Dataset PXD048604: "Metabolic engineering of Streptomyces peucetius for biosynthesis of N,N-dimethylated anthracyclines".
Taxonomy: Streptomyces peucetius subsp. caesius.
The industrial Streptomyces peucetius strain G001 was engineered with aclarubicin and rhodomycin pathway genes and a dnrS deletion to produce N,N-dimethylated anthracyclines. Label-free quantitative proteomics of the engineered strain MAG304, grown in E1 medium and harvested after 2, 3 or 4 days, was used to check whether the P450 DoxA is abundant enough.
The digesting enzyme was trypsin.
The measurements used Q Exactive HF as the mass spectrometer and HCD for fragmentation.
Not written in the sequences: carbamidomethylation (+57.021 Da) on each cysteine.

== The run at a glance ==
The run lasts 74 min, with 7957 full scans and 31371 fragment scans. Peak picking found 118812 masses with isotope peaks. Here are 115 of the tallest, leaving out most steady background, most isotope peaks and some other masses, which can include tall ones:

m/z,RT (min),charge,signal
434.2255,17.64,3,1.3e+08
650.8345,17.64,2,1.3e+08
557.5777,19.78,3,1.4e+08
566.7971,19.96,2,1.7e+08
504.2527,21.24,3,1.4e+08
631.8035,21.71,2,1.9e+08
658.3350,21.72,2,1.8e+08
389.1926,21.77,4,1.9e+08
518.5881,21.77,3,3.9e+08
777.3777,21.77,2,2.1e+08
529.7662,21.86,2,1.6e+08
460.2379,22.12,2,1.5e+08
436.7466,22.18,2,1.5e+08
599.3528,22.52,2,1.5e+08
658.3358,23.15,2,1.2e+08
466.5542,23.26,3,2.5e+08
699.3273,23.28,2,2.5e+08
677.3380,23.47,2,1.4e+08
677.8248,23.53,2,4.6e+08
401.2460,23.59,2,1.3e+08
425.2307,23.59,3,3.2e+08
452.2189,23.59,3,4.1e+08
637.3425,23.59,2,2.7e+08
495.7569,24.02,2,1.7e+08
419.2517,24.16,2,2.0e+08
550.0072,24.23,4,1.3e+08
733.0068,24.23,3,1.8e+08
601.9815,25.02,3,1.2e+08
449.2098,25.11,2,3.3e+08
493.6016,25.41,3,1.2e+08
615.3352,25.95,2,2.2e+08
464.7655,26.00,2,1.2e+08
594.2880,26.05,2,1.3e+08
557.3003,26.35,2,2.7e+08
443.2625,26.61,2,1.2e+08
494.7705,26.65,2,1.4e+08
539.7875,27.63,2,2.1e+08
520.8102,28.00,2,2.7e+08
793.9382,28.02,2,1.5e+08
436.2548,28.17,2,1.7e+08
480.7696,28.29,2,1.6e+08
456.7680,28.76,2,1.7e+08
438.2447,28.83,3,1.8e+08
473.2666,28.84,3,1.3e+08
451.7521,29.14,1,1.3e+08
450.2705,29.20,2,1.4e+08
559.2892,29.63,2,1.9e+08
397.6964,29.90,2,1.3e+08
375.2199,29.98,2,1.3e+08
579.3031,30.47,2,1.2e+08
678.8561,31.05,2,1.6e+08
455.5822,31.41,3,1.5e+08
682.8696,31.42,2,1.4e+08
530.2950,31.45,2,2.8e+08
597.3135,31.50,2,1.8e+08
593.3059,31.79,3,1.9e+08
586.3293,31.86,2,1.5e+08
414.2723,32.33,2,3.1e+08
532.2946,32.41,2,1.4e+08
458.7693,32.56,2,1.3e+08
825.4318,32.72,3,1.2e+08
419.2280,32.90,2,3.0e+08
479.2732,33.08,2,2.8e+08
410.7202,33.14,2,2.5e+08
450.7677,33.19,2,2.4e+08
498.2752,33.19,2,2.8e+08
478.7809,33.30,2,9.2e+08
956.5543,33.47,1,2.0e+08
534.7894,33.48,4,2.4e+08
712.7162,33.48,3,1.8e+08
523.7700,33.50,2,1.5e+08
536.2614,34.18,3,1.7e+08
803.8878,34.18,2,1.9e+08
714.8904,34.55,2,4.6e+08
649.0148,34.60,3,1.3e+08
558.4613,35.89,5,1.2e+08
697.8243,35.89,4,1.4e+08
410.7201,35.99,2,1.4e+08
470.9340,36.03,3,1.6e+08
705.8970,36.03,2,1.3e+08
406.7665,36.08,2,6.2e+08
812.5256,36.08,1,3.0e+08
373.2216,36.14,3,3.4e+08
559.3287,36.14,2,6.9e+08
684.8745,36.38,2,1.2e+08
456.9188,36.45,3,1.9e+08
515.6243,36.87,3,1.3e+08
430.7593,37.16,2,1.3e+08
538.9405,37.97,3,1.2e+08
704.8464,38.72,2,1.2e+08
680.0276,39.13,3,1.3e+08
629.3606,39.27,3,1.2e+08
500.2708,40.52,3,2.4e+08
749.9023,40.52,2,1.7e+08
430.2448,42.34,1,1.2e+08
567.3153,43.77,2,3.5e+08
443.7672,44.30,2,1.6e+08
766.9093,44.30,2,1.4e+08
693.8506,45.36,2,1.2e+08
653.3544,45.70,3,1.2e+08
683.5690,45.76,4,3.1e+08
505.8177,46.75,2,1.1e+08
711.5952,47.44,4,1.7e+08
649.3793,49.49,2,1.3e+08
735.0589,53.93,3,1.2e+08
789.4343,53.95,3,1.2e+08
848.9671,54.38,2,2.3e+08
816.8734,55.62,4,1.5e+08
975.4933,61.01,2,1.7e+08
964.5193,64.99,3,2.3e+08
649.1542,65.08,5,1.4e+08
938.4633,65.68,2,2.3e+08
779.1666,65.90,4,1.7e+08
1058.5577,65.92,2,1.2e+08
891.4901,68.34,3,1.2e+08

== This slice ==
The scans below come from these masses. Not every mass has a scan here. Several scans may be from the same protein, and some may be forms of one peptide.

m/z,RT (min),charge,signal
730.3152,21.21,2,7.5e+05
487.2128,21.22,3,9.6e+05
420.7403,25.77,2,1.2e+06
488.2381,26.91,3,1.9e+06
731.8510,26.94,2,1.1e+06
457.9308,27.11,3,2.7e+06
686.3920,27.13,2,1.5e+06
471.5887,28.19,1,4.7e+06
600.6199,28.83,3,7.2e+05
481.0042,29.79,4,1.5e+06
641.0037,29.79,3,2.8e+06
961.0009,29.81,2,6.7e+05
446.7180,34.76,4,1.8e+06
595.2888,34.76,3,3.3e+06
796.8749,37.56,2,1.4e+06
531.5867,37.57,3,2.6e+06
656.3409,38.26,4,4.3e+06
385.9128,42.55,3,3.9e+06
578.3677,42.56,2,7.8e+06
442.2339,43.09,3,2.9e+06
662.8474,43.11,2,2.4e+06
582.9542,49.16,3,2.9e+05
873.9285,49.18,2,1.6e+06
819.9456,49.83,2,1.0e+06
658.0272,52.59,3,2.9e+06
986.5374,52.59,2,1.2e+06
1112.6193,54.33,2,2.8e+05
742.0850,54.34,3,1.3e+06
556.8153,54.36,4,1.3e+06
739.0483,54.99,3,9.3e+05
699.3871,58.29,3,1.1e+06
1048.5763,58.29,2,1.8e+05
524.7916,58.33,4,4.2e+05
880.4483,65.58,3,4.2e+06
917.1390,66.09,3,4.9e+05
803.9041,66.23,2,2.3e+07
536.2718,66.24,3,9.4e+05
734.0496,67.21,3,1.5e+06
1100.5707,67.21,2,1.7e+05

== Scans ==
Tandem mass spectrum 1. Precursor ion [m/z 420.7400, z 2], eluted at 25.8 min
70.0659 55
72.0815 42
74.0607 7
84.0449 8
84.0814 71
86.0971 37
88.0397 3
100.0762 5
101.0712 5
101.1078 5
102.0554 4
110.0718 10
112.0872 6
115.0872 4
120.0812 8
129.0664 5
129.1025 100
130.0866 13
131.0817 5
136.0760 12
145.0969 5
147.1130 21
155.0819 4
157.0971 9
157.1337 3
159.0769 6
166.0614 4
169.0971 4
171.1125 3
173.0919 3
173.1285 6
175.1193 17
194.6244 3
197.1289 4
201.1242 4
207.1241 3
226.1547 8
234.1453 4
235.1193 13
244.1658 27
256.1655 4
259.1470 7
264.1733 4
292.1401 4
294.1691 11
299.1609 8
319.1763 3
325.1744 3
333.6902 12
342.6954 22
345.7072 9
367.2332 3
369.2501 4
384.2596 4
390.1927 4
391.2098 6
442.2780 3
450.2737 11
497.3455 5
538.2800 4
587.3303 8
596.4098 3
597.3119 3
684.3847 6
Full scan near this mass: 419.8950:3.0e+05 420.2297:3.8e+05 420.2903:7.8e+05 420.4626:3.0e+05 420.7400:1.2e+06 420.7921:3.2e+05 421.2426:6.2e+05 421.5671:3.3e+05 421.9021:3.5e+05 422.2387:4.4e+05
Candidate peptides:
1. GVPHGVFK [less likely]
Fragment ions: y(1)+ at 147.1130; y(4)+ at 450.2737; y(5)+ at 587.3303; y(5)++ at 294.1691; y(6)+ at 684.3847; y(6)++ at 342.6954; b(2)+ at 157.0971; b(4)+ at 391.2098; y(1)-NH3+ at 130.0866; a(2)+ at 129.1025; a(3)+ at 226.1547; int(VP) at 197.1289; int(PH-CO) at 207.1241; int(PH) at 235.1193; int(PHG) at 292.1401; int(PHGVF) at 538.2800; imm(P) at 70.0659; imm(V) at 72.0815; imm(K-NH3) at 84.0814; imm(K) at 101.1078; imm(H) at 110.0718; imm(F) at 120.0812

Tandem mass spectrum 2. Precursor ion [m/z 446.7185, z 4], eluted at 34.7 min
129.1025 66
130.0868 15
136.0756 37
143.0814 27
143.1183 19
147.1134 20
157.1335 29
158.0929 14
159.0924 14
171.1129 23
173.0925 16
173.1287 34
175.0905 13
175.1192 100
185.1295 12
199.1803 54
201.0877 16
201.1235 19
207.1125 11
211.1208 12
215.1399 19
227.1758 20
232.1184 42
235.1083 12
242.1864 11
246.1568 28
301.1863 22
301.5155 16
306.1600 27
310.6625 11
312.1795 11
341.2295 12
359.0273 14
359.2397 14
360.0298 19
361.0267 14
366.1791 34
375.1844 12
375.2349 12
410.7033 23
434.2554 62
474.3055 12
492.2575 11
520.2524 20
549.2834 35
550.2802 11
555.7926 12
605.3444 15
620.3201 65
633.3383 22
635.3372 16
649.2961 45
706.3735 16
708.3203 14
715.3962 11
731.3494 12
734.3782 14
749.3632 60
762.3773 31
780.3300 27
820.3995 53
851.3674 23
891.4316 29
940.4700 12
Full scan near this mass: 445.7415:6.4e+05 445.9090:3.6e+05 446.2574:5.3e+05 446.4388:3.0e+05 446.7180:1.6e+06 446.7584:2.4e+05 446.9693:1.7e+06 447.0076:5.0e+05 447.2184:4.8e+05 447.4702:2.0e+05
Candidate peptides:
1. LARYEEMAAEADKMR [almost certain]
Fragment ions: y(1)+ at 175.1192; y(2)+ at 306.1600; y(3)+ at 434.2554; y(4)+ at 549.2834; y(5)+ at 620.3201; y(5)++ at 310.6625; y(6)+ at 749.3632; y(6)++ at 375.1844; y(7)+ at 820.3995; y(7)++ at 410.7033; y(8)+ at 891.4316; b(2)+ at 185.1295; b(3)+ at 341.2295; b(5)+ at 633.3383; b(6)+ at 762.3773; y(1)-NH3+ at 158.0929; y(6)-H2O+ at 731.3494; y(6)-H2O++ at 366.1791; a(2)+ at 157.1335; a(5)+ at 605.3444; int(AA) at 143.0814; int(AE-CO) at 173.0925; int(AE) at 201.0877; int(ARYE) at 520.2524; imm(Y) at 136.0756

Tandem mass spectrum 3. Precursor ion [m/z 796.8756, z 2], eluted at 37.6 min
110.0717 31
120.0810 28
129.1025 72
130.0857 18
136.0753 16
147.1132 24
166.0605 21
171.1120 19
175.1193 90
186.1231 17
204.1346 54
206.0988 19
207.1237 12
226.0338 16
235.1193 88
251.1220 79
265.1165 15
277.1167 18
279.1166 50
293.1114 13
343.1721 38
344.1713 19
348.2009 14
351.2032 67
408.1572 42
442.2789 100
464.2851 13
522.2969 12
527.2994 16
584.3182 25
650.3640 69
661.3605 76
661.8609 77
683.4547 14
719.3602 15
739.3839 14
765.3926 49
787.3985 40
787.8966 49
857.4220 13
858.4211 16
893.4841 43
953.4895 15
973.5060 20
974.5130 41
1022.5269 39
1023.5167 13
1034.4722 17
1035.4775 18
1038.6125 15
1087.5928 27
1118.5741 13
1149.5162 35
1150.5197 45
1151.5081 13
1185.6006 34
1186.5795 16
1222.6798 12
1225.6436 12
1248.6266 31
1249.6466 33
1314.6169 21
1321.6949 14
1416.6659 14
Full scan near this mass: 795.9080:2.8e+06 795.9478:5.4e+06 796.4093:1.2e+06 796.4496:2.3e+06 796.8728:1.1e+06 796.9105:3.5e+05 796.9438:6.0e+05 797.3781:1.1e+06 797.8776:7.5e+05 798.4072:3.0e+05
Candidate peptides:
1. MFEYEKDGAAIYR [almost certain]
Fragment ions: y(1)+ at 175.1193; y(4)+ at 522.2969; y(6)+ at 650.3640; y(7)+ at 765.3926; y(8)+ at 893.4841; y(9)+ at 1022.5269; y(10)+ at 1185.6006; y(11)+ at 1314.6169; b(2)+ at 279.1166; b(3)+ at 408.1572; a(2)+ at 251.1220; imm(F) at 120.0810; imm(Y) at 136.0753

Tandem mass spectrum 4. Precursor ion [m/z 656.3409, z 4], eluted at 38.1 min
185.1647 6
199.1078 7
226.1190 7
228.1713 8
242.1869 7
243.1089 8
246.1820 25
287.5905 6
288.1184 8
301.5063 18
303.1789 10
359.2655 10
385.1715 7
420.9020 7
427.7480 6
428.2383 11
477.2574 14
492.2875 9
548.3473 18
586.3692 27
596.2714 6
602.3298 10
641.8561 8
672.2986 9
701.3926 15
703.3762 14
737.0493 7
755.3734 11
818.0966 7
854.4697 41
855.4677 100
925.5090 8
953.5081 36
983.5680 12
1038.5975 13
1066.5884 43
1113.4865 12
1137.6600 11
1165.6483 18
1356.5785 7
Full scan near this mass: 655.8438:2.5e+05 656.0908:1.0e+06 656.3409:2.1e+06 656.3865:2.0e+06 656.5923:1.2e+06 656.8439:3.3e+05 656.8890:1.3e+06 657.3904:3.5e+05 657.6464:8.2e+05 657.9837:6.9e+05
Candidate peptides: not identified

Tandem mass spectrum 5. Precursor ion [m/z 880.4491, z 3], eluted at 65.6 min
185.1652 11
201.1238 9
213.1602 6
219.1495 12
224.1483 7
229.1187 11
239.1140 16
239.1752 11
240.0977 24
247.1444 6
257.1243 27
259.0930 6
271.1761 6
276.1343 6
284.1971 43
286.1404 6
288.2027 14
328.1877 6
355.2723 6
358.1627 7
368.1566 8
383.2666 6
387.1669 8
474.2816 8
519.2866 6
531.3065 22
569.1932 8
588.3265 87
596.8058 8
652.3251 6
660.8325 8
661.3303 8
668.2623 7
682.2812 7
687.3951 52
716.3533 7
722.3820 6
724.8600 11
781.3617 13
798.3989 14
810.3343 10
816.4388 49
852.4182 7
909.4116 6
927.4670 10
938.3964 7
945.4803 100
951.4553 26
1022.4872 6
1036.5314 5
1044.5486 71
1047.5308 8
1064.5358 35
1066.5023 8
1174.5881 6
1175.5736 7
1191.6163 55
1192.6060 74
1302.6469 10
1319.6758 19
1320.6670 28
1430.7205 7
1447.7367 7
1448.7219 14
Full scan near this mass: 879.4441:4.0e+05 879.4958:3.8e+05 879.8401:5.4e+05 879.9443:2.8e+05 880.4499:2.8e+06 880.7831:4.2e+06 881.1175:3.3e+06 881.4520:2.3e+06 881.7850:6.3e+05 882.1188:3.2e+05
Candidate peptides:
1. GLLVSDHNDLQQQFVEEVGGWIR [almost certain]
Fragment ions: y(2)+ at 288.2027; y(3)+ at 474.2816; y(4)+ at 531.3065; y(5)+ at 588.3265; y(6)+ at 687.3951; y(7)+ at 816.4388; y(8)+ at 945.4803; y(9)+ at 1044.5486; y(10)+ at 1191.6163; y(11)+ at 1319.6758; y(12)+ at 1447.7367; b(3)+ at 284.1971; b(4)+ at 383.2666; b(7)+ at 722.3820; b(9)+ at 951.4553; b(10)+ at 1064.5358; b(11)+ at 1192.6060; b(11)++ at 596.8058; b(12)+ at 1320.6670; b(12)++ at 660.8325; b(13)+ at 1448.7219; b(13)++ at 724.8600; b(14)++ at 798.3989; y(2)-NH3+ at 271.1761; y(8)-H2O+ at 927.4670; b(11)-H2O+ at 1174.5881; b(11)-NH3+ at 1175.5736; b(12)-H2O+ at 1302.6469; b(12)-NH3++ at 652.3251; b(13)-NH3++ at 716.3533; a(4)+ at 355.2723; int(LV-CO) at 185.1652; int(DL-CO) at 201.1238; int(LV) at 213.1602; int(FV-CO) at 219.1495; int(DL) at 229.1187; int(FV) at 247.1444; int(QQ) at 257.1243; int(EE) at 259.0930; int(QF) at 276.1343; int(EVG) at 286.1404; int(VEE) at 358.1627; b(12)++ M+1 at 661.3303

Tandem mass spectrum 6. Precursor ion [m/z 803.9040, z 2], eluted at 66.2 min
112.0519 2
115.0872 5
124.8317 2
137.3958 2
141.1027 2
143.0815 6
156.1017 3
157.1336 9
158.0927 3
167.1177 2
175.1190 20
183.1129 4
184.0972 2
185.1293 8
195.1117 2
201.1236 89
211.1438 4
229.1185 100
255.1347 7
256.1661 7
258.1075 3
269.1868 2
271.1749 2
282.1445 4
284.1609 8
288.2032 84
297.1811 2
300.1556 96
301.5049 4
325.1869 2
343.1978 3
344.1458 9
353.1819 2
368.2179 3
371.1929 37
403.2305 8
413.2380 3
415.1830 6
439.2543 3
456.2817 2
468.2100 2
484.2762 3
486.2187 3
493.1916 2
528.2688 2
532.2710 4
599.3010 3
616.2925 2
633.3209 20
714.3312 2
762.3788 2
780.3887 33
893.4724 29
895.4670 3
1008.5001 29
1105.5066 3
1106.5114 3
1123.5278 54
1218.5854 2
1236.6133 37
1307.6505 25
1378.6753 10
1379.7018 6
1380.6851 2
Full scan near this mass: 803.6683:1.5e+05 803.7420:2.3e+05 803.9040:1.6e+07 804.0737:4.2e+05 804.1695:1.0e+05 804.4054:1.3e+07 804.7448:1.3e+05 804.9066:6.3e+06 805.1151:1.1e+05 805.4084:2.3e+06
Candidate peptides:
1. DLAALDDLFTEDIR [almost certain]
Fragment ions: y(1)+ at 175.1190; y(2)+ at 288.2032; y(3)+ at 403.2305; y(4)+ at 532.2710; y(5)+ at 633.3209; y(6)+ at 780.3887; y(7)+ at 893.4724; y(8)+ at 1008.5001; y(9)+ at 1123.5278; y(10)+ at 1236.6133; y(11)+ at 1307.6505; y(12)+ at 1378.6753; b(2)+ at 229.1185; b(3)+ at 300.1556; b(4)+ at 371.1929; b(5)+ at 484.2762; b(6)+ at 599.3010; b(7)+ at 714.3312; y(1)-NH3+ at 158.0927; y(2)-NH3+ at 271.1749; y(5)-NH3+ at 616.2925; y(6)-H2O+ at 762.3788; y(9)-H2O+ at 1105.5066; b(3)-H2O+ at 282.1445; b(4)-H2O+ at 353.1819; a(2)+ at 201.1236; a(4)+ at 343.1978; a(5)+ at 456.2817; int(AA-CO) at 115.0872; int(AA) at 143.0815; int(LA-CO) at 157.1336; int(LA) at 185.1293; int(LAA) at 256.1661; int(LDD) at 344.1458; int(ALDD) at 415.1830; int(FTED) at 493.1916; y(9)-H2O+ M+1 at 1106.5114

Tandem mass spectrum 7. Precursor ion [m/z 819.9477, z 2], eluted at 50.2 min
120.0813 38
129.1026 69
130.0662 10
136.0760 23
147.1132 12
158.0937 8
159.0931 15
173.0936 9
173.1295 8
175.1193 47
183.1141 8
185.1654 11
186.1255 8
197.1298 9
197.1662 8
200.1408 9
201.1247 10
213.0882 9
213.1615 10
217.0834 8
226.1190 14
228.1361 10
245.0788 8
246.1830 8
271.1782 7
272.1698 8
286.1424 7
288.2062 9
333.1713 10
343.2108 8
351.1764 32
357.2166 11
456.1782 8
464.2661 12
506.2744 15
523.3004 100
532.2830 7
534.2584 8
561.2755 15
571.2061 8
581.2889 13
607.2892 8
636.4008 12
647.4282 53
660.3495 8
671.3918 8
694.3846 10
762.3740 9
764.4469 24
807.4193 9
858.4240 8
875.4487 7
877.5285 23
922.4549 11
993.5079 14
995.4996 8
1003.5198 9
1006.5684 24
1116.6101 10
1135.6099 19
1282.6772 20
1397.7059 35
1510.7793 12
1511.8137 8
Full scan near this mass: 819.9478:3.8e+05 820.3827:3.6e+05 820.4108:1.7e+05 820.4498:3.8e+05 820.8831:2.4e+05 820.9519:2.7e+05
Candidate peptides:
1. KLDFEEIQIPPGPR [almost certain]
Fragment ions: y(1)+ at 175.1193; y(2)+ at 272.1698; y(5)+ at 523.3004; y(7)+ at 764.4469; y(8)+ at 877.5285; y(9)+ at 1006.5684; y(10)+ at 1135.6099; y(11)+ at 1282.6772; y(12)+ at 1397.7059; y(13)+ at 1510.7793; b(3)+ at 357.2166; b(6)+ at 762.3740; b(7)+ at 875.4487; b(8)+ at 1003.5198; b(9)+ at 1116.6101; y(1)-NH3+ at 158.0937; y(5)-NH3+ at 506.2744; b(7)-NH3+ at 858.4240; imm(F) at 120.0813

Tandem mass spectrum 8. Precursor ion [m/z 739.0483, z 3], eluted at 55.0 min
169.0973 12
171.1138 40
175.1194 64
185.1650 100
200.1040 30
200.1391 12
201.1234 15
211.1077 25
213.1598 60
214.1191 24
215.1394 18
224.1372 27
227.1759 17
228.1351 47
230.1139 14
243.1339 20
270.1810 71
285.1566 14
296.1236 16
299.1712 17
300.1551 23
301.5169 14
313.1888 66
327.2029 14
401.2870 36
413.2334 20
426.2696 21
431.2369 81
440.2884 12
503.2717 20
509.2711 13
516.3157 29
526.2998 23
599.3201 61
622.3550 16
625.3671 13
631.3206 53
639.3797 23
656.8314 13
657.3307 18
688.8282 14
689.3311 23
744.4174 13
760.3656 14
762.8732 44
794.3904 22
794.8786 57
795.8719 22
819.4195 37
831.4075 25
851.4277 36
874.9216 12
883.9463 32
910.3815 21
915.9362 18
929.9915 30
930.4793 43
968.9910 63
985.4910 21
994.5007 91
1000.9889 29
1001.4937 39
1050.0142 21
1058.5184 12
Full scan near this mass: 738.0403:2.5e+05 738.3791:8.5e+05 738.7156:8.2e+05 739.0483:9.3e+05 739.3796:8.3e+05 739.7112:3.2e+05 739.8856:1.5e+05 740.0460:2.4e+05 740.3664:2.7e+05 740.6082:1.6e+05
Candidate peptides:
1. VQEGTLSERDVQELDDLIR [highly likely]
Fragment ions: y(1)+ at 175.1194; y(3)+ at 401.2870; y(4)+ at 516.3157; y(6)+ at 744.4174; y(13)++ at 794.3904; y(16)++ at 929.9915; y(17)++ at 994.5007; y(18)++ at 1058.5184; b(2)+ at 228.1351; y(10)-H2O++ at 599.3201; y(17)-H2O++ at 985.4910; y(18)-NH3++ at 1050.0142; b(2)-NH3+ at 211.1077; a(2)+ at 200.1391

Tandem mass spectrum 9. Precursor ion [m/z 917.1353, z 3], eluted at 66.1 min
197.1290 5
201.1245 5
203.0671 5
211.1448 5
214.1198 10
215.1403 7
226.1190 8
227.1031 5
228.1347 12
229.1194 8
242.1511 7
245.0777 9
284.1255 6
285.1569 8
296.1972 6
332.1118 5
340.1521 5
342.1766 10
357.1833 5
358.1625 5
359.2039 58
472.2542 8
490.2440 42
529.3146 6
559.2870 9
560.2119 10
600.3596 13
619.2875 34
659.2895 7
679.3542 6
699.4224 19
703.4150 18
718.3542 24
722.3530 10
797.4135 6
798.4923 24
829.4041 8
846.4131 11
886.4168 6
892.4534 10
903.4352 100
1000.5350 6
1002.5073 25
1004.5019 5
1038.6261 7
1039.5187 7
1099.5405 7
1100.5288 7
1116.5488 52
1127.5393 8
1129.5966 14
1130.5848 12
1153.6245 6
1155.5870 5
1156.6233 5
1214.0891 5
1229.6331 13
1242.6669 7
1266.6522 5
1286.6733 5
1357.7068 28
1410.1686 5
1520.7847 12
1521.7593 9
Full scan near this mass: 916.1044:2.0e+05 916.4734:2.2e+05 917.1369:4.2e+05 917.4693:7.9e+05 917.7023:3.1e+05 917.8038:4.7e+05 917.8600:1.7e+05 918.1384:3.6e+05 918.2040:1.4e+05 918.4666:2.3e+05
Candidate peptides:
1. KTLWAVVSDELDYINVGQVEMPSR [almost certain]
Fragment ions: y(3)+ at 359.2039; y(4)+ at 490.2440; y(5)+ at 619.2875; y(6)+ at 718.3542; y(7)+ at 846.4131; y(8)+ at 903.4352; y(9)+ at 1002.5073; y(10)+ at 1116.5488; y(11)+ at 1229.6331; b(4)+ at 529.3146; b(5)+ at 600.3596; b(6)+ at 699.4224; b(7)+ at 798.4923; b(9)+ at 1000.5350; b(10)+ at 1129.5966; b(11)+ at 1242.6669; b(12)+ at 1357.7068; b(12)++ at 679.3542; b(13)+ at 1520.7847; b(20)++ at 1130.5848; y(3)-NH3+ at 342.1766; y(8)-NH3+ at 886.4168; y(10)-NH3+ at 1099.5405; int(TL-H2O) at 197.1290; int(LD-CO) at 201.1245; int(SD) at 203.0671; int(NV) at 214.1198; int(TL) at 215.1403; int(IN) at 228.1347; int(LD) at 229.1194; int(DE) at 245.0777; int(VGQ) at 285.1569; int(SDE) at 332.1118; int(DEL-H2O) at 340.1521; int(DEL) at 358.1625; int(TLWA) at 472.2542

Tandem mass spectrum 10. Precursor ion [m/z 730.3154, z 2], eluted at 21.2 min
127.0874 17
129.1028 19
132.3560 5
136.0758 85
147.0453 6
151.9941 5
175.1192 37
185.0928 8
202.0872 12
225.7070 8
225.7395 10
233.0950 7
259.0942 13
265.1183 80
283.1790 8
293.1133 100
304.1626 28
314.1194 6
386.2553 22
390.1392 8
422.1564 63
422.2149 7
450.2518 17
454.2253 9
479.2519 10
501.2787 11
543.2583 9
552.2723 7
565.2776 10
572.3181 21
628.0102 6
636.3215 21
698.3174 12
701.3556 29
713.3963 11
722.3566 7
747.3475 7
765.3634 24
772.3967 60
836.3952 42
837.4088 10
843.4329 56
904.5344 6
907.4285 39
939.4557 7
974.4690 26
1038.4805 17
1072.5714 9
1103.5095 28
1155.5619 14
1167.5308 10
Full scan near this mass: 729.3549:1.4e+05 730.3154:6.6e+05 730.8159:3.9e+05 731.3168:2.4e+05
Candidate peptides:
1. YEEMAAEADKM[+15.9949]R [almost certain]
Fragment ions: y(1)+ at 175.1192; y(3)+ at 450.2518; y(4)+ at 565.2776; y(5)+ at 636.3215; y(6)+ at 765.3634; y(7)+ at 836.3952; y(8)+ at 907.4285; y(8)++ at 454.2253; y(9)+ at 1038.4805; y(10)+ at 1167.5308; b(2)+ at 293.1133; b(3)+ at 422.1564; y(3)-CH4SO+ at 386.2553; y(4)-CH4SO+ at 501.2787; y(5)-CH4SO+ at 572.3181; y(6)-CH4SO+ at 701.3556; y(6)-H2O+ at 747.3475; y(7)-CH4SO+ at 772.3967; y(8)-CH4SO+ at 843.4329; a(2)+ at 265.1183; precursor-CH4SO++ at 698.3174; int(EE) at 259.0942; imm(Y) at 136.0758

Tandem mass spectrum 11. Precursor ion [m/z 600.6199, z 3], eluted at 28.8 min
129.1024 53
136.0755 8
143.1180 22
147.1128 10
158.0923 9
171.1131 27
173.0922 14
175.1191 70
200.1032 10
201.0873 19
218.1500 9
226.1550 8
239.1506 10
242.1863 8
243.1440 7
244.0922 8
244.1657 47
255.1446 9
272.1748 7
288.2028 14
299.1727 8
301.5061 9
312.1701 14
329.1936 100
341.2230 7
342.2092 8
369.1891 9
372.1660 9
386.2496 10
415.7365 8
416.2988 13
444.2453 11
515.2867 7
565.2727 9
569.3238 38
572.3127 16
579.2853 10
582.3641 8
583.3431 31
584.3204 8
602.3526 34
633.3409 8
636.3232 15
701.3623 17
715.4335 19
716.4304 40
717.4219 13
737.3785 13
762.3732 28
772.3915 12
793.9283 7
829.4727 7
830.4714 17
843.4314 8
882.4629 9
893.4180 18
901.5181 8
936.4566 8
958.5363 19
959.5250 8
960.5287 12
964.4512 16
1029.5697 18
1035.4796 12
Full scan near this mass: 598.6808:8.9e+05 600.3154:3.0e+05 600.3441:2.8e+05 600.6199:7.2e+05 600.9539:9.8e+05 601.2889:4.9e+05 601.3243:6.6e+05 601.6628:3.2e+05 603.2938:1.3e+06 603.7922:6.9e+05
Against scan 2, the neutral mass is about 15.99 Da heavier. Recurring here: that scan's b(3)+, b(5)+, b(6)+ and y(1)+. Moved by the same mass: scan 2's y(4)+ to 565.2727, y(5)+ to 636.3232.
Candidate peptides:
1. LARYEEMAAEADKM[+15.9949]R [almost certain]
Fragment ions: y(1)+ at 175.1191; y(4)+ at 565.2727; y(5)+ at 636.3232; b(3)+ at 341.2230; b(5)+ at 633.3409; b(6)+ at 762.3732; b(7)+ at 893.4180; b(8)+ at 964.4512; b(9)+ at 1035.4796; y(1)-NH3+ at 158.0923; y(3)-CH4SO+ at 386.2496; y(5)-CH4SO+ at 572.3127; y(7)-CH4SO+ at 772.3915; y(8)-CH4SO+ at 843.4314; a(8)+ at 936.4566; precursor-CH4SO+++ at 579.2853; imm(Y) at 136.0755

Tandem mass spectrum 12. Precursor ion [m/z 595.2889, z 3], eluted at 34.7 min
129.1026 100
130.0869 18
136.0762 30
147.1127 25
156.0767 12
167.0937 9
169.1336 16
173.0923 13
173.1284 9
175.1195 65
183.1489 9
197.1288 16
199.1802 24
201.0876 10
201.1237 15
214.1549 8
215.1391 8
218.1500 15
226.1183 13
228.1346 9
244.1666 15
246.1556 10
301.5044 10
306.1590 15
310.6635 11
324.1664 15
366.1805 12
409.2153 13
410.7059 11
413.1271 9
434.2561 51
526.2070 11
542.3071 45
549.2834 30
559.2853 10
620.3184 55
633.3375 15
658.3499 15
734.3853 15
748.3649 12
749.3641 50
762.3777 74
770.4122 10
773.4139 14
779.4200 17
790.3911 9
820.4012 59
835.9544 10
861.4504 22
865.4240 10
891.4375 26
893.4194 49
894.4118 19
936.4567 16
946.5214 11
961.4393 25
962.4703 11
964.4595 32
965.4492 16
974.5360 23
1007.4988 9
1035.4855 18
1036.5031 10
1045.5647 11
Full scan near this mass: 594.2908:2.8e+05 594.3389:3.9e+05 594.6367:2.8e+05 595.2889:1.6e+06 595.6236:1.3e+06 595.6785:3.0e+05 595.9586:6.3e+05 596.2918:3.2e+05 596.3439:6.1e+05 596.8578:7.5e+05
Same neutral mass as scan 2, at another charge and at about the same time. The peaks in common include that scan's y(3)+, y(4)+, y(5)+, y(5)++, y(6)+, y(7)+, y(7)++ and y(8)+.
Candidate peptides:
1. LARYEEMAAEADKMR [almost certain]
Fragment ions: y(1)+ at 175.1195; y(2)+ at 306.1590; y(3)+ at 434.2561; y(4)+ at 549.2834; y(5)+ at 620.3184; y(5)++ at 310.6635; y(6)+ at 749.3641; y(7)+ at 820.4012; y(7)++ at 410.7059; y(8)+ at 891.4375; b(5)+ at 633.3375; b(6)+ at 762.3777; b(7)+ at 893.4194; b(8)+ at 964.4595; y(6)-H2O++ at 366.1805; a(6)+ at 734.3853; a(7)+ at 865.4240; int(AE-CO) at 173.0923; int(AE) at 201.0876; imm(Y) at 136.0762

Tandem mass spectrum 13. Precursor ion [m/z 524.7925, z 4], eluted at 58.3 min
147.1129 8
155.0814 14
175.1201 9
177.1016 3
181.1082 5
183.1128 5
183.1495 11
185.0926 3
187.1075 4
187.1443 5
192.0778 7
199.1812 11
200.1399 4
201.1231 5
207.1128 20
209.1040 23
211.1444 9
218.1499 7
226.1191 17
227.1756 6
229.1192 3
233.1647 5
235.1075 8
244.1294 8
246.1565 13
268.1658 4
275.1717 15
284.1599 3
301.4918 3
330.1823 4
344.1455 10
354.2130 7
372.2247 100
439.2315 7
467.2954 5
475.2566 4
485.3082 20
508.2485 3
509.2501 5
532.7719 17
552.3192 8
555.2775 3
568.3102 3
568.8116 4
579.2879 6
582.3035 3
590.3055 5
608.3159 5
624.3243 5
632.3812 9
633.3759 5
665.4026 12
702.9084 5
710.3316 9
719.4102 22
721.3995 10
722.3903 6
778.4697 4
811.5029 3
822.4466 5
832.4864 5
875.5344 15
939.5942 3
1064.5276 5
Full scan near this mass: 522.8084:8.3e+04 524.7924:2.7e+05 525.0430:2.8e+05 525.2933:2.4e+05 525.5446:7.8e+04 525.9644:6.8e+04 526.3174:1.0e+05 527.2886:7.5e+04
Candidate peptides:
1. AHGDKVILDDVTLSFLPGAK [almost certain]
Fragment ions: y(1)+ at 147.1129; y(2)+ at 218.1499; y(3)+ at 275.1717; y(4)+ at 372.2247; y(5)+ at 485.3082; y(6)+ at 632.3812; y(7)+ at 719.4102; y(8)+ at 832.4864; b(2)+ at 209.1040; b(5)+ at 509.2501; b(6)+ at 608.3159; b(7)+ at 721.3995; b(9)++ at 475.2566; b(10)++ at 532.7719; b(11)++ at 582.3035; y(2)-H2O+ at 200.1399; y(2)-NH3+ at 201.1231; y(4)-H2O+ at 354.2130; b(6)-H2O+ at 590.3055; a(2)+ at 181.1082; int(PG) at 155.0814; int(LP-CO) at 183.1495; int(IL-CO) at 199.1812; int(SF-CO) at 207.1128; int(LP) at 211.1444; int(PGA) at 226.1191; int(IL) at 227.1756; int(LD) at 229.1192; int(SF) at 235.1075; int(DK) at 244.1294; int(LPG) at 268.1658; int(LDD) at 344.1455

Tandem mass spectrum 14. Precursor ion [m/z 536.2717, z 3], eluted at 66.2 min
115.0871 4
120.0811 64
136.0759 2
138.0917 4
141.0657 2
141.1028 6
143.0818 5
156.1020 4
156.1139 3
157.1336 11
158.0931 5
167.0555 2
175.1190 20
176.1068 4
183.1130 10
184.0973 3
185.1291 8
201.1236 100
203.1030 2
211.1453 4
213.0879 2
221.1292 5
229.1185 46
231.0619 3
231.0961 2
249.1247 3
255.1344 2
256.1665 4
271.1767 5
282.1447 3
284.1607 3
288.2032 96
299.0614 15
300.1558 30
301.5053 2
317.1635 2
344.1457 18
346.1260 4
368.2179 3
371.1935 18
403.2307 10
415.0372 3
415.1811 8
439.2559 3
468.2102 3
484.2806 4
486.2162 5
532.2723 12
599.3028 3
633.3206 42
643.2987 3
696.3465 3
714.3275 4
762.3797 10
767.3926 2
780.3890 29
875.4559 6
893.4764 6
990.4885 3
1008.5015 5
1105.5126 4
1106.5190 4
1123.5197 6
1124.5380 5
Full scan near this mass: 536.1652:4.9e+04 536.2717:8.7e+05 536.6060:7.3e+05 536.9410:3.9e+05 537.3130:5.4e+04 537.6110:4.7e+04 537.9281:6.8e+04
Same neutral mass as scan 6, at another charge and at about the same time. Shared peaks include scan 6's y(2)+, y(3)+, y(4)+, y(5)+, y(6)+, y(7)+, y(8)+ and y(9)+.
Candidate peptides:
1. DLAALDDLFTEDIR [almost certain]
Fragment ions: y(1)+ at 175.1190; y(2)+ at 288.2032; y(3)+ at 403.2307; y(4)+ at 532.2723; y(5)+ at 633.3206; y(5)++ at 317.1635; y(6)+ at 780.3890; y(7)+ at 893.4764; y(8)+ at 1008.5015; y(9)+ at 1123.5197; b(2)+ at 229.1185; b(3)+ at 300.1558; b(4)+ at 371.1935; b(5)+ at 484.2806; b(6)+ at 599.3028; b(7)+ at 714.3275; y(1)-NH3+ at 158.0931; y(2)-NH3+ at 271.1767; y(6)-H2O+ at 762.3797; y(7)-H2O+ at 875.4559; y(8)-H2O+ at 990.4885; y(9)-H2O+ at 1105.5126; b(3)-H2O+ at 282.1447; a(2)+ at 201.1236; int(AA-CO) at 115.0871; int(AA) at 143.0818; int(LA-CO) at 157.1336; int(LA) at 185.1291; int(TE-CO) at 203.1030; int(TE-H2O) at 213.0879; int(FT-CO) at 221.1292; int(DD) at 231.0619; int(TE) at 231.0961; int(FT) at 249.1247; int(LAA) at 256.1665; int(LDD) at 344.1457; int(TED) at 346.1260; int(ALDD) at 415.1811; imm(F) at 120.0811; y(9)-H2O+ M+1 at 1106.5190

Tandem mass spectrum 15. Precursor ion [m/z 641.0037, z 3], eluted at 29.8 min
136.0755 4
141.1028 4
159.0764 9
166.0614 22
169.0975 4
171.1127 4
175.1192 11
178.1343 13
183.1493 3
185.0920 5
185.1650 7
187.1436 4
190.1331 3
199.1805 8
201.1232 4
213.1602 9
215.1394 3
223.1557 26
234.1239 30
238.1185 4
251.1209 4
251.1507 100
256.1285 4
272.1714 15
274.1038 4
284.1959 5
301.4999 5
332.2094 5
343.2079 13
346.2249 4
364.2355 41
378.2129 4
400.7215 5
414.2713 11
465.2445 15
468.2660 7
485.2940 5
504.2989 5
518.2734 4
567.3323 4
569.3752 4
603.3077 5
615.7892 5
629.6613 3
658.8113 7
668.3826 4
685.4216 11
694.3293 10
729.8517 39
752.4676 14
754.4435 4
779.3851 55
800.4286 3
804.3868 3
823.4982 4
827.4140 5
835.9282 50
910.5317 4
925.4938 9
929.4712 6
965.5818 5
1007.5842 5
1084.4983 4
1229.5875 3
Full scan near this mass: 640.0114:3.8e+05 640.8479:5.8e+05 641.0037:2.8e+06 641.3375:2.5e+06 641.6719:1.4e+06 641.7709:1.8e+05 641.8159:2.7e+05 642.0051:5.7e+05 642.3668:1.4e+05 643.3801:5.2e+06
Candidate peptides:
1. LHLVAASGAGDEDTVGRPR [almost certain]
Fragment ions: y(1)+ at 175.1192; y(2)+ at 272.1714; y(4)+ at 485.2940; y(6)++ at 343.2079; y(7)+ at 800.4286; y(7)++ at 400.7215; y(8)+ at 929.4712; y(8)++ at 465.2445; y(12)+ at 1229.5875; y(13)++ at 658.8113; y(14)++ at 694.3293; y(15)++ at 729.8517; y(16)++ at 779.3851; y(17)++ at 835.9282; y(18)+++ at 603.3077; b(2)+ at 251.1507; b(3)+ at 364.2355; y(4)-NH3+ at 468.2660; y(5)-NH3+ at 567.3323; y(6)-NH3+ at 668.3826; y(10)-NH3+ at 1084.4983; y(17)-NH3++ at 827.4140; b(3)-H2O+ at 346.2249; a(2)+ at 223.1557; int(AS) at 159.0764; int(VA) at 171.1127; int(LV-CO) at 185.1650; int(TV) at 201.1232; int(LV) at 213.1602; int(LVA) at 284.1959

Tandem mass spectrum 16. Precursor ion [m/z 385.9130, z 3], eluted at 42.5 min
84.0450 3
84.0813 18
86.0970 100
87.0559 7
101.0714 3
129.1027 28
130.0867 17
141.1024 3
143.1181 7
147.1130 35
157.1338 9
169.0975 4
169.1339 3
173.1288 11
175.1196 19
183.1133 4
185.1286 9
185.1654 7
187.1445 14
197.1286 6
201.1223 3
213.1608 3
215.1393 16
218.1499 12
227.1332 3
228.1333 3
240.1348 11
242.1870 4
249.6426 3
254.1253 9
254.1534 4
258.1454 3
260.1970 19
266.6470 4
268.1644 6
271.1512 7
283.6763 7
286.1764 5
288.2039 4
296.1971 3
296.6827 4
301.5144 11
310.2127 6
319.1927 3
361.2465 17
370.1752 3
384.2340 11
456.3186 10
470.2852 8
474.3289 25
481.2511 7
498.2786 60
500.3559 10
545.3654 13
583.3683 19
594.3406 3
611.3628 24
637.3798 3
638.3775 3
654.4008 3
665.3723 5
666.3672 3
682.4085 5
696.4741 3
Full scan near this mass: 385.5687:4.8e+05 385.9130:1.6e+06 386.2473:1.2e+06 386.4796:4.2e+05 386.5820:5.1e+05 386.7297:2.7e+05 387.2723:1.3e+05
Candidate peptides:
1. NRLNLALTLK [almost certain]
Fragment ions: y(1)+ at 147.1130; y(2)+ at 260.1970; y(3)+ at 361.2465; y(4)+ at 474.3289; y(5)+ at 545.3654; b(2)+ at 271.1512; b(3)+ at 384.2340; b(4)+ at 498.2786; b(4)++ at 249.6426; b(5)+ at 611.3628; y(1)-H2O+ at 129.1027; y(1)-NH3+ at 130.0867; y(2)-H2O+ at 242.1870; y(4)-H2O+ at 456.3186; b(2)-NH3+ at 254.1253; b(4)-NH3+ at 481.2511; b(5)-NH3+ at 594.3406; b(6)-NH3+ at 665.3723; a(1)+ at 87.0559; a(4)+ at 470.2852; a(5)+ at 583.3683; int(LA-CO) at 157.1338; int(LA) at 185.1286; int(LT-CO) at 187.1445; int(LT-H2O) at 197.1286; int(LT) at 215.1393; int(LN) at 228.1333; int(ALT-H2O) at 268.1644; int(ALT) at 286.1764; imm(K-NH3) at 84.0813; imm(L/I) at 86.0970

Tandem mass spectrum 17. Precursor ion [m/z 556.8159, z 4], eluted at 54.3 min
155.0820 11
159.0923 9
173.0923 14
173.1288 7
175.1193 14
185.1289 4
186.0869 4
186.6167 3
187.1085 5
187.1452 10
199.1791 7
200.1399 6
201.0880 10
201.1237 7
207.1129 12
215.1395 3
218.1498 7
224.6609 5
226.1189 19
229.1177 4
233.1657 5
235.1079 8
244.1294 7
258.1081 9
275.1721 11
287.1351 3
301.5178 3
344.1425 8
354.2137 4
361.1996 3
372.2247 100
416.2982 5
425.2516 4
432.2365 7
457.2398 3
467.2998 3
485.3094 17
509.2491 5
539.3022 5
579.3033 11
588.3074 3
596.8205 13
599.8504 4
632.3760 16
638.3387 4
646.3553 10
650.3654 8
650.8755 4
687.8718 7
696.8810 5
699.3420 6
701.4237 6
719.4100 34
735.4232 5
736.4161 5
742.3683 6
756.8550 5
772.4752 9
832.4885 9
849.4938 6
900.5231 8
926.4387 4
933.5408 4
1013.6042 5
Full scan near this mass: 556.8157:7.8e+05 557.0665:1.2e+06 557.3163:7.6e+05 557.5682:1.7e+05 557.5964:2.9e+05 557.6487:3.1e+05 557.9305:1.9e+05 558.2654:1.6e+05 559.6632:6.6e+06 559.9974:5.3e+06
Against scan 13, the neutral mass is about 128.09 Da heavier. Recurring here: that scan's y(2)+, y(3)+, y(4)+, y(5)+, y(6)+, y(7)+ and y(8)+. Moved by the same mass, divided by the ion's charge: scan 13's b(6)+ to 736.4161 (b(7)+ here), b(7)+ to 849.4938 (b(8)+ here), b(9)++ to 539.3022 (b(10)++ here), b(10)++ to 596.8205 (b(11)++ here), b(11)++ to 646.3553 (b(12)++ here).
Candidate peptides:
1. KAHGDKVILDDVTLSFLPGAK [almost certain]
Fragment ions: y(2)+ at 218.1498; y(3)+ at 275.1721; y(4)+ at 372.2247; y(4)++ at 186.6167; y(5)+ at 485.3094; y(6)+ at 632.3760; y(7)+ at 719.4100; y(8)+ at 832.4885; y(9)+ at 933.5408; b(2)+ at 200.1399; b(5)+ at 509.2491; b(7)+ at 736.4161; b(8)+ at 849.4938; b(8)++ at 425.2516; b(10)++ at 539.3022; b(11)++ at 596.8205; b(12)++ at 646.3553; b(13)++ at 696.8810; y(2)-NH3+ at 201.1237; y(4)-H2O+ at 354.2137; b(11)-NH3++ at 588.3074; b(13)-H2O++ at 687.8718; int(PG) at 155.0820; int(TL-CO) at 187.1452; int(SF-CO) at 207.1129; int(TL) at 215.1395; int(PGA) at 226.1189; int(LD) at 229.1177; int(SF) at 235.1079; int(DK) at 244.1294

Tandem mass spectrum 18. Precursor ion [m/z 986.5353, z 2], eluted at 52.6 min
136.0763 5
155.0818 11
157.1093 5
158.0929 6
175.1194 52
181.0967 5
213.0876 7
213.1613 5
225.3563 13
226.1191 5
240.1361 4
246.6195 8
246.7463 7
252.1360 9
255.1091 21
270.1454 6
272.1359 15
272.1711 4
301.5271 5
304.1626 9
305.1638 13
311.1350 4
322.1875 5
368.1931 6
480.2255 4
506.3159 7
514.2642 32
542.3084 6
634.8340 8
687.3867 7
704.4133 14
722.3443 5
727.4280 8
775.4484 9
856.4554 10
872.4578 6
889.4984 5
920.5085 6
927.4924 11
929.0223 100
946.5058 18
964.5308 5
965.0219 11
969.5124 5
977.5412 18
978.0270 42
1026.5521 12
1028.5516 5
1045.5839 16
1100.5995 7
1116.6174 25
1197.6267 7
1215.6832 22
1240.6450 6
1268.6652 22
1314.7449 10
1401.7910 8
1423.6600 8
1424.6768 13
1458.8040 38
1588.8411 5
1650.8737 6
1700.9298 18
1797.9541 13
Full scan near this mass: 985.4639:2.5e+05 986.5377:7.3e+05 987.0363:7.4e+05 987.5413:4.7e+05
Candidate peptides:
1. DRLEGSVVAVGNAPTALFR [almost certain]
Fragment ions: y(1)+ at 175.1194; y(2)+ at 322.1875; y(4)+ at 506.3159; y(6)+ at 704.4133; y(7)+ at 775.4484; y(8)+ at 889.4984; y(9)+ at 946.5058; y(10)+ at 1045.5839; y(11)+ at 1116.6174; y(12)+ at 1215.6832; y(13)+ at 1314.7449; y(14)+ at 1401.7910; y(15)+ at 1458.8040; y(17)+ at 1700.9298; y(18)++ at 929.0223; b(2)+ at 272.1359; b(4)+ at 514.2642; b(8)+ at 856.4554; b(9)+ at 927.4924; b(10)+ at 1026.5521; b(12)+ at 1197.6267; b(13)+ at 1268.6652; b(13)++ at 634.8340; b(17)+ at 1650.8737; b(18)+ at 1797.9541; y(1)-H2O+ at 157.1093; y(1)-NH3+ at 158.0929; y(2)-NH3+ at 305.1638; y(6)-NH3+ at 687.3867; y(8)-NH3+ at 872.4578; y(10)-NH3+ at 1028.5516; y(18)-NH3++ at 920.5085; b(2)-NH3+ at 255.1091; b(3)-NH3+ at 368.1931; precursor-H2O++ at 977.5412; precursor-NH3++ at 978.0270; int(APT-H2O) at 252.1360; int(APT) at 270.1454

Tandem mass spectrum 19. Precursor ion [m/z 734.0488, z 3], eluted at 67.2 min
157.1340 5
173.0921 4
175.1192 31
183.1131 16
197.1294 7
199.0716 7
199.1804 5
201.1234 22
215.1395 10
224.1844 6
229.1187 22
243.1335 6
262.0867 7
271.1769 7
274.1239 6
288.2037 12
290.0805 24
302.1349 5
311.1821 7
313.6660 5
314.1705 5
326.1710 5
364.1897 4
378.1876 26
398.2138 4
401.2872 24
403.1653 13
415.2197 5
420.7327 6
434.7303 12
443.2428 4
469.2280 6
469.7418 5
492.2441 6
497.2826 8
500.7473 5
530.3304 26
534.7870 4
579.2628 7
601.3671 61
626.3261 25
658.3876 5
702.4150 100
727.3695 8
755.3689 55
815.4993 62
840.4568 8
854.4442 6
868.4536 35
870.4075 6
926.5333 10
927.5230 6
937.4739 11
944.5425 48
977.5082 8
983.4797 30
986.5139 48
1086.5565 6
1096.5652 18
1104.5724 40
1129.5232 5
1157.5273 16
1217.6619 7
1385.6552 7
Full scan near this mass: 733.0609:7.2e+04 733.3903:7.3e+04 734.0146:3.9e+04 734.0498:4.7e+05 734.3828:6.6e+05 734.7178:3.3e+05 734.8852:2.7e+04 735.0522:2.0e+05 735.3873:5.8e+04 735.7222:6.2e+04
Candidate peptides:
1. IDPGRSVEELCELTAELLR [highly likely]
2. IDPGRSEVELCELTAELLR [less likely]
Fragment ions, assuming the first: y(1)+ at 175.1192; y(2)+ at 288.2037; y(3)+ at 401.2872; y(4)+ at 530.3304; y(5)+ at 601.3671; y(6)+ at 702.4150; y(7)+ at 815.4993; y(8)+ at 944.5425; y(9)+ at 1104.5724; y(10)+ at 1217.6619; y(17)++ at 986.5139; b(2)+ at 229.1187; b(3)+ at 326.1710; b(6)+ at 626.3261; b(6)++ at 313.6660; b(8)+ at 854.4442; b(9)+ at 983.4797; b(9)++ at 492.2441; b(10)+ at 1096.5652; y(2)-NH3+ at 271.1769; y(8)-H2O+ at 926.5333; y(8)-NH3+ at 927.5230; y(9)-H2O+ at 1086.5565; y(17)-H2O++ at 977.5082; a(2)+ at 201.1234; int(TA) at 173.0921; int(LT-H2O) at 197.1294; int(LT) at 215.1395; int(EL) at 243.1335; int(CE-CO) at 262.0867; int(LC) at 274.1239; int(CE) at 290.0805; int(TAE) at 302.1349; int(PGR) at 311.1821; int(AEL) at 314.1705; int(PGRS) at 398.2138; int(ELC) at 403.1653; int(ELTA) at 415.2197; int(PGRSV) at 497.2826

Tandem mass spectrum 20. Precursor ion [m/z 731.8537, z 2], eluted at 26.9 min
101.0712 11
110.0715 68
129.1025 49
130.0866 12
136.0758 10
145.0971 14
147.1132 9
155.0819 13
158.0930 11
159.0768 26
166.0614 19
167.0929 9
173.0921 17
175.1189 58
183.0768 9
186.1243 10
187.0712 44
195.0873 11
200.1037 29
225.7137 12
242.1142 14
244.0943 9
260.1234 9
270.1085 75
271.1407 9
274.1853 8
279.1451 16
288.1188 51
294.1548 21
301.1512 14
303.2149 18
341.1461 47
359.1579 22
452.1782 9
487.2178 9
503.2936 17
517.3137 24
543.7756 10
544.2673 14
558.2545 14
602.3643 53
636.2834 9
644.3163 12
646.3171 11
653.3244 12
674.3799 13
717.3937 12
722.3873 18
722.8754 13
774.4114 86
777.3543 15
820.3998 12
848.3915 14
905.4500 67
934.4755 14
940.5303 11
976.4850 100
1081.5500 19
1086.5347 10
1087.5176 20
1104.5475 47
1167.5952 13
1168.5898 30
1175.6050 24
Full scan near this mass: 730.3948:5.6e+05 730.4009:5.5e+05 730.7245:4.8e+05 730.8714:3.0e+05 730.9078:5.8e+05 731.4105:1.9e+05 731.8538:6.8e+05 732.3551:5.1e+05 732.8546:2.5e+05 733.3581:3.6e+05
Candidate peptides:
1. DATAQAMGDVAERK [almost certain]
Fragment ions: y(1)+ at 147.1132; y(2)+ at 303.2149; y(4)+ at 503.2936; y(5)+ at 602.3643; y(6)+ at 717.3937; y(7)+ at 774.4114; y(8)+ at 905.4500; y(9)+ at 976.4850; y(10)+ at 1104.5475; y(11)+ at 1175.6050; b(2)+ at 187.0712; b(3)+ at 288.1188; b(4)+ at 359.1579; b(5)+ at 487.2178; b(6)+ at 558.2545; y(1)-H2O+ at 129.1025; y(1)-NH3+ at 130.0866; y(10)-H2O+ at 1086.5347; y(10)-NH3+ at 1087.5176; y(10)-H2O++ at 543.7756; y(10)-NH3++ at 544.2673; b(3)-H2O+ at 270.1085; b(4)-H2O+ at 341.1461; a(2)+ at 159.0768; a(3)+ at 260.1234; int(AT-CO) at 145.0971; int(AT-H2O) at 155.0819; int(AT) at 173.0921; int(AQ) at 200.1037; int(AQA) at 271.1407; int(TAQ) at 301.1512; imm(Q) at 101.0712

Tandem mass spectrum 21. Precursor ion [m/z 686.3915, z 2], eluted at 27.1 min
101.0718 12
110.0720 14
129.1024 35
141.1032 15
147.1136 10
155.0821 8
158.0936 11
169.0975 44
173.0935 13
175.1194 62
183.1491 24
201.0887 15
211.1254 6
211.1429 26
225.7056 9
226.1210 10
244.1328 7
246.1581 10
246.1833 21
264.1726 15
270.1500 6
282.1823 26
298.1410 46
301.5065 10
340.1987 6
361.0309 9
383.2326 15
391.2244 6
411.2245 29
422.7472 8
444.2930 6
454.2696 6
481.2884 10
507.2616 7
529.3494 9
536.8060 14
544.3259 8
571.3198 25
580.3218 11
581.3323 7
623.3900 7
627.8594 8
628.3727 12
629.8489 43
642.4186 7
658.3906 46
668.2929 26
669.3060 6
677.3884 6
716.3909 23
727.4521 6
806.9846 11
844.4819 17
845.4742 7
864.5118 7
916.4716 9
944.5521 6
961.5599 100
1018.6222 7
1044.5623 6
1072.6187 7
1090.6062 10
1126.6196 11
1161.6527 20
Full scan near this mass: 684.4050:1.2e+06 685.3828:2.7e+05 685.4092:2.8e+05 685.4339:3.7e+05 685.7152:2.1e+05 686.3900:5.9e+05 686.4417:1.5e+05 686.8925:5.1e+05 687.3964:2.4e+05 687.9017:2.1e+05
Candidate peptides:
1. LPAEPHRPLDKV [almost certain]
Fragment ions: y(2)+ at 246.1833; y(6)+ at 727.4521; y(7)+ at 864.5118; y(8)+ at 961.5599; y(8)++ at 481.2884; y(9)+ at 1090.6062; y(10)+ at 1161.6527; y(10)++ at 581.3323; y(11)++ at 629.8489; b(2)+ at 211.1429; b(3)+ at 282.1823; b(4)+ at 411.2245; b(10)+ at 1126.6196; b(11)++ at 627.8594; y(8)-NH3+ at 944.5521; y(9)-H2O+ at 1072.6187; y(9)-H2O++ at 536.8060; b(3)-H2O+ at 264.1726; a(2)+ at 183.1491; a(4)+ at 383.2326; precursor-H2O++ at 677.3884; int(PAE) at 298.1410; int(PHR) at 391.2244; int(PLDK) at 454.2696; int(PHRPLD) at 716.3909; imm(H) at 110.0720

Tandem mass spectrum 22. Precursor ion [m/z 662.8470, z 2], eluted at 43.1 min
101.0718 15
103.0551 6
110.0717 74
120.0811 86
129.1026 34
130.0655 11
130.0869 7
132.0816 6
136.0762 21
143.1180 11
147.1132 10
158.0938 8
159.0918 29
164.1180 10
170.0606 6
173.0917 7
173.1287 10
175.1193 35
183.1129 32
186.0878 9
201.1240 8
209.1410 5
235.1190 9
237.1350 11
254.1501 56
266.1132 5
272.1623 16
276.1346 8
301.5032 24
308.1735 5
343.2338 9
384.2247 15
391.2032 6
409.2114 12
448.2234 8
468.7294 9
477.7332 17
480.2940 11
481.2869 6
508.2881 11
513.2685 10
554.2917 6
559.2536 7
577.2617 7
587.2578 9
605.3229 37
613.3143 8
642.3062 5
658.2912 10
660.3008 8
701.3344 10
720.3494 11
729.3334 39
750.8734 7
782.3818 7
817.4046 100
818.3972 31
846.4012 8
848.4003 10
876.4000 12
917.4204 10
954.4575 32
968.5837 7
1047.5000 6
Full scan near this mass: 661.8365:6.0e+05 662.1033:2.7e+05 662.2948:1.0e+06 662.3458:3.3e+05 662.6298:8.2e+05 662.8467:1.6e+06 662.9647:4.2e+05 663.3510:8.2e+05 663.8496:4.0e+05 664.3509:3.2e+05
Candidate peptides:
1. VTAVHPDWMLR [almost certain]
Fragment ions: y(1)+ at 175.1193; y(4)+ at 605.3229; y(5)+ at 720.3494; y(6)+ at 817.4046; y(6)++ at 409.2114; y(7)+ at 954.4575; y(7)++ at 477.7332; y(10)++ at 613.3143; b(2)+ at 201.1240; b(3)+ at 272.1623; b(5)+ at 508.2881; y(1)-NH3+ at 158.0938; y(7)-H2O++ at 468.7294; b(2)-H2O+ at 183.1129; b(3)-H2O+ at 254.1501; a(2)+ at 173.1287; a(5)+ at 480.2940; int(TA) at 173.0917; int(VH-CO) at 209.1410; int(HP) at 235.1190; int(VH) at 237.1350; int(AVH) at 308.1735; imm(H) at 110.0717; imm(W) at 159.0918

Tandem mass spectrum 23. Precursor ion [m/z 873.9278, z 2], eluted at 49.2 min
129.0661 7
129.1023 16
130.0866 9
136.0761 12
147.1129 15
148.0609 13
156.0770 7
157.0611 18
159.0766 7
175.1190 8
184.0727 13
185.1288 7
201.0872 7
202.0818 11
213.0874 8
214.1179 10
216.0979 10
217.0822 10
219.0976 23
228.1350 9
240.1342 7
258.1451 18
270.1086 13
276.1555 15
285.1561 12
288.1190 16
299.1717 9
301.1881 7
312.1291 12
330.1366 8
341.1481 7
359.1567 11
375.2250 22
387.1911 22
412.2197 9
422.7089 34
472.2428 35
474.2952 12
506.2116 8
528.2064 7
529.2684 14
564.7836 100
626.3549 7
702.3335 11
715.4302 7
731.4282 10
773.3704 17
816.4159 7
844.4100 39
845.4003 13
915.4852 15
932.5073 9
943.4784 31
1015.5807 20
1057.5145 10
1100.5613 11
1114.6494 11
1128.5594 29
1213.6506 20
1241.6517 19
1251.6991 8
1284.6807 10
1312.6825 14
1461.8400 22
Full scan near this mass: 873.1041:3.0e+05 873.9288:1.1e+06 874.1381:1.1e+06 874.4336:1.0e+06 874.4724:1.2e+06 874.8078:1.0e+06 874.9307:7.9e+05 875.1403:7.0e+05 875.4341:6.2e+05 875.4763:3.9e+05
Candidate peptides:
1. RGGSAMAAAAVNAIASEAE [almost certain]
Fragment ions: y(1)+ at 148.0609; y(2)+ at 219.0976; y(5)+ at 506.2116; b(8)+ at 702.3335; b(9)+ at 773.3704; b(9)++ at 387.1911; b(10)+ at 844.4100; b(10)++ at 422.7089; b(11)+ at 943.4784; b(11)++ at 472.2428; b(12)+ at 1057.5145; b(12)++ at 529.2684; b(13)+ at 1128.5594; b(13)++ at 564.7836; b(14)+ at 1241.6517; b(15)+ at 1312.6825; y(2)-H2O+ at 201.0872; a(10)+ at 816.4159; a(11)+ at 915.4852; a(13)+ at 1100.5613; a(14)+ at 1213.6506; a(15)+ at 1284.6807; int(SA) at 159.0766; int(GGS-H2O) at 184.0727; int(AI) at 185.1288; int(GGS) at 202.0818; int(VN) at 214.1179; int(GSA) at 216.0979; int(SE) at 217.0822; int(ASE-H2O) at 270.1086; int(AVN) at 285.1561; int(ASE) at 288.1190; int(NAI) at 299.1717; int(ASEA) at 359.1567

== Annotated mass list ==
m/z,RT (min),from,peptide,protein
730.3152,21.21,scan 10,YEEMAAEADKM[+15.9949]R,ettA
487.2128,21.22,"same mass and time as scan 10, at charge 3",YEEMAAEADKM[+15.9949]R,ettA
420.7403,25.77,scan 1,GVPHGVFK (only a guess),-
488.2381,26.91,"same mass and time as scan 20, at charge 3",DATAQAMGDVAERK,-
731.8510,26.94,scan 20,DATAQAMGDVAERK,-
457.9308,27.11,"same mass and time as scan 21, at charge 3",LPAEPHRPLDKV,-
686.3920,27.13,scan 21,LPAEPHRPLDKV,-
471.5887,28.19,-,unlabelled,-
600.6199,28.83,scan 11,LARYEEMAAEADKM[+15.9949]R,ettA
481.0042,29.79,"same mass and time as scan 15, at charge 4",LHLVAASGAGDEDTVGRPR,-
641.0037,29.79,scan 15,LHLVAASGAGDEDTVGRPR,-
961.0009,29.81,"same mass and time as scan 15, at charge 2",LHLVAASGAGDEDTVGRPR,-
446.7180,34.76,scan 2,LARYEEMAAEADKMR,ettA
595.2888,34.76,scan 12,LARYEEMAAEADKMR,ettA
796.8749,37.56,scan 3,MFEYEKDGAAIYR,Precorrin-8X methylmutase (A0ABY6IKN1)
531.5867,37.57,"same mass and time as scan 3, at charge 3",MFEYEKDGAAIYR,Precorrin-8X methylmutase (A0ABY6IKN1)
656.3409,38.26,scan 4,unlabelled,-
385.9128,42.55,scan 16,NRLNLALTLK,ettA
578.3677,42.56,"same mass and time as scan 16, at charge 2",NRLNLALTLK,ettA
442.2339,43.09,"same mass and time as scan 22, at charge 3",VTAVHPDWMLR,-
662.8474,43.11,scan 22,VTAVHPDWMLR,-
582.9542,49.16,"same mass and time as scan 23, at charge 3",RGGSAMAAAAVNAIASEAE,Precorrin-8X methylmutase (A0ABY6IKN1)
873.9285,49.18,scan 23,RGGSAMAAAAVNAIASEAE,Precorrin-8X methylmutase (A0ABY6IKN1)
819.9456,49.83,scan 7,KLDFEEIQIPPGPR,ettA
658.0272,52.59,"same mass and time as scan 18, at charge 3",DRLEGSVVAVGNAPTALFR,Precorrin-8X methylmutase (A0ABY6IKN1)
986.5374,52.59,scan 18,DRLEGSVVAVGNAPTALFR,Precorrin-8X methylmutase (A0ABY6IKN1)
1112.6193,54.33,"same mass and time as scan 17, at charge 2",KAHGDKVILDDVTLSFLPGAK,ettA
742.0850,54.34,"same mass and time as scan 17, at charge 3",KAHGDKVILDDVTLSFLPGAK,ettA
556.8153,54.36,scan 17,KAHGDKVILDDVTLSFLPGAK,ettA
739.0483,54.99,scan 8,VQEGTLSERDVQELDDLIR,-
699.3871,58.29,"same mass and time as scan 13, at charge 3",AHGDKVILDDVTLSFLPGAK,ettA
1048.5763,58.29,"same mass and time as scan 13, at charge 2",AHGDKVILDDVTLSFLPGAK,ettA
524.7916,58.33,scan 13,AHGDKVILDDVTLSFLPGAK,ettA
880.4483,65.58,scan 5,GLLVSDHNDLQQQFVEEVGGWIR,-
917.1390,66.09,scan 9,KTLWAVVSDELDYINVGQVEMPSR,ettA
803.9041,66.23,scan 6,DLAALDDLFTEDIR,-
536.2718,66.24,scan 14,DLAALDDLFTEDIR,-
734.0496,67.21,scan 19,IDPGRSVEELCELTAELLR,-
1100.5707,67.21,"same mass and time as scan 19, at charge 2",IDPGRSVEELCELTAELLR,-

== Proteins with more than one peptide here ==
- Scans 2, 7, 9, 10, 11, 12, 13, 16 and 17: 7 peptides of Energy-dependent translational throttle protein EttA (ettA, A0ABY6I5B5). These scans cover residues 13-33, 288-316, 400-423 and 449-458 of its 554 residues.
- Scans 3, 18 and 23: 3 peptides of Precorrin-8X methylmutase (OGH68_10420, A0ABY6IKN1). These scans cover residues 1-13, 124-142 and 190-208 of its 208 residues.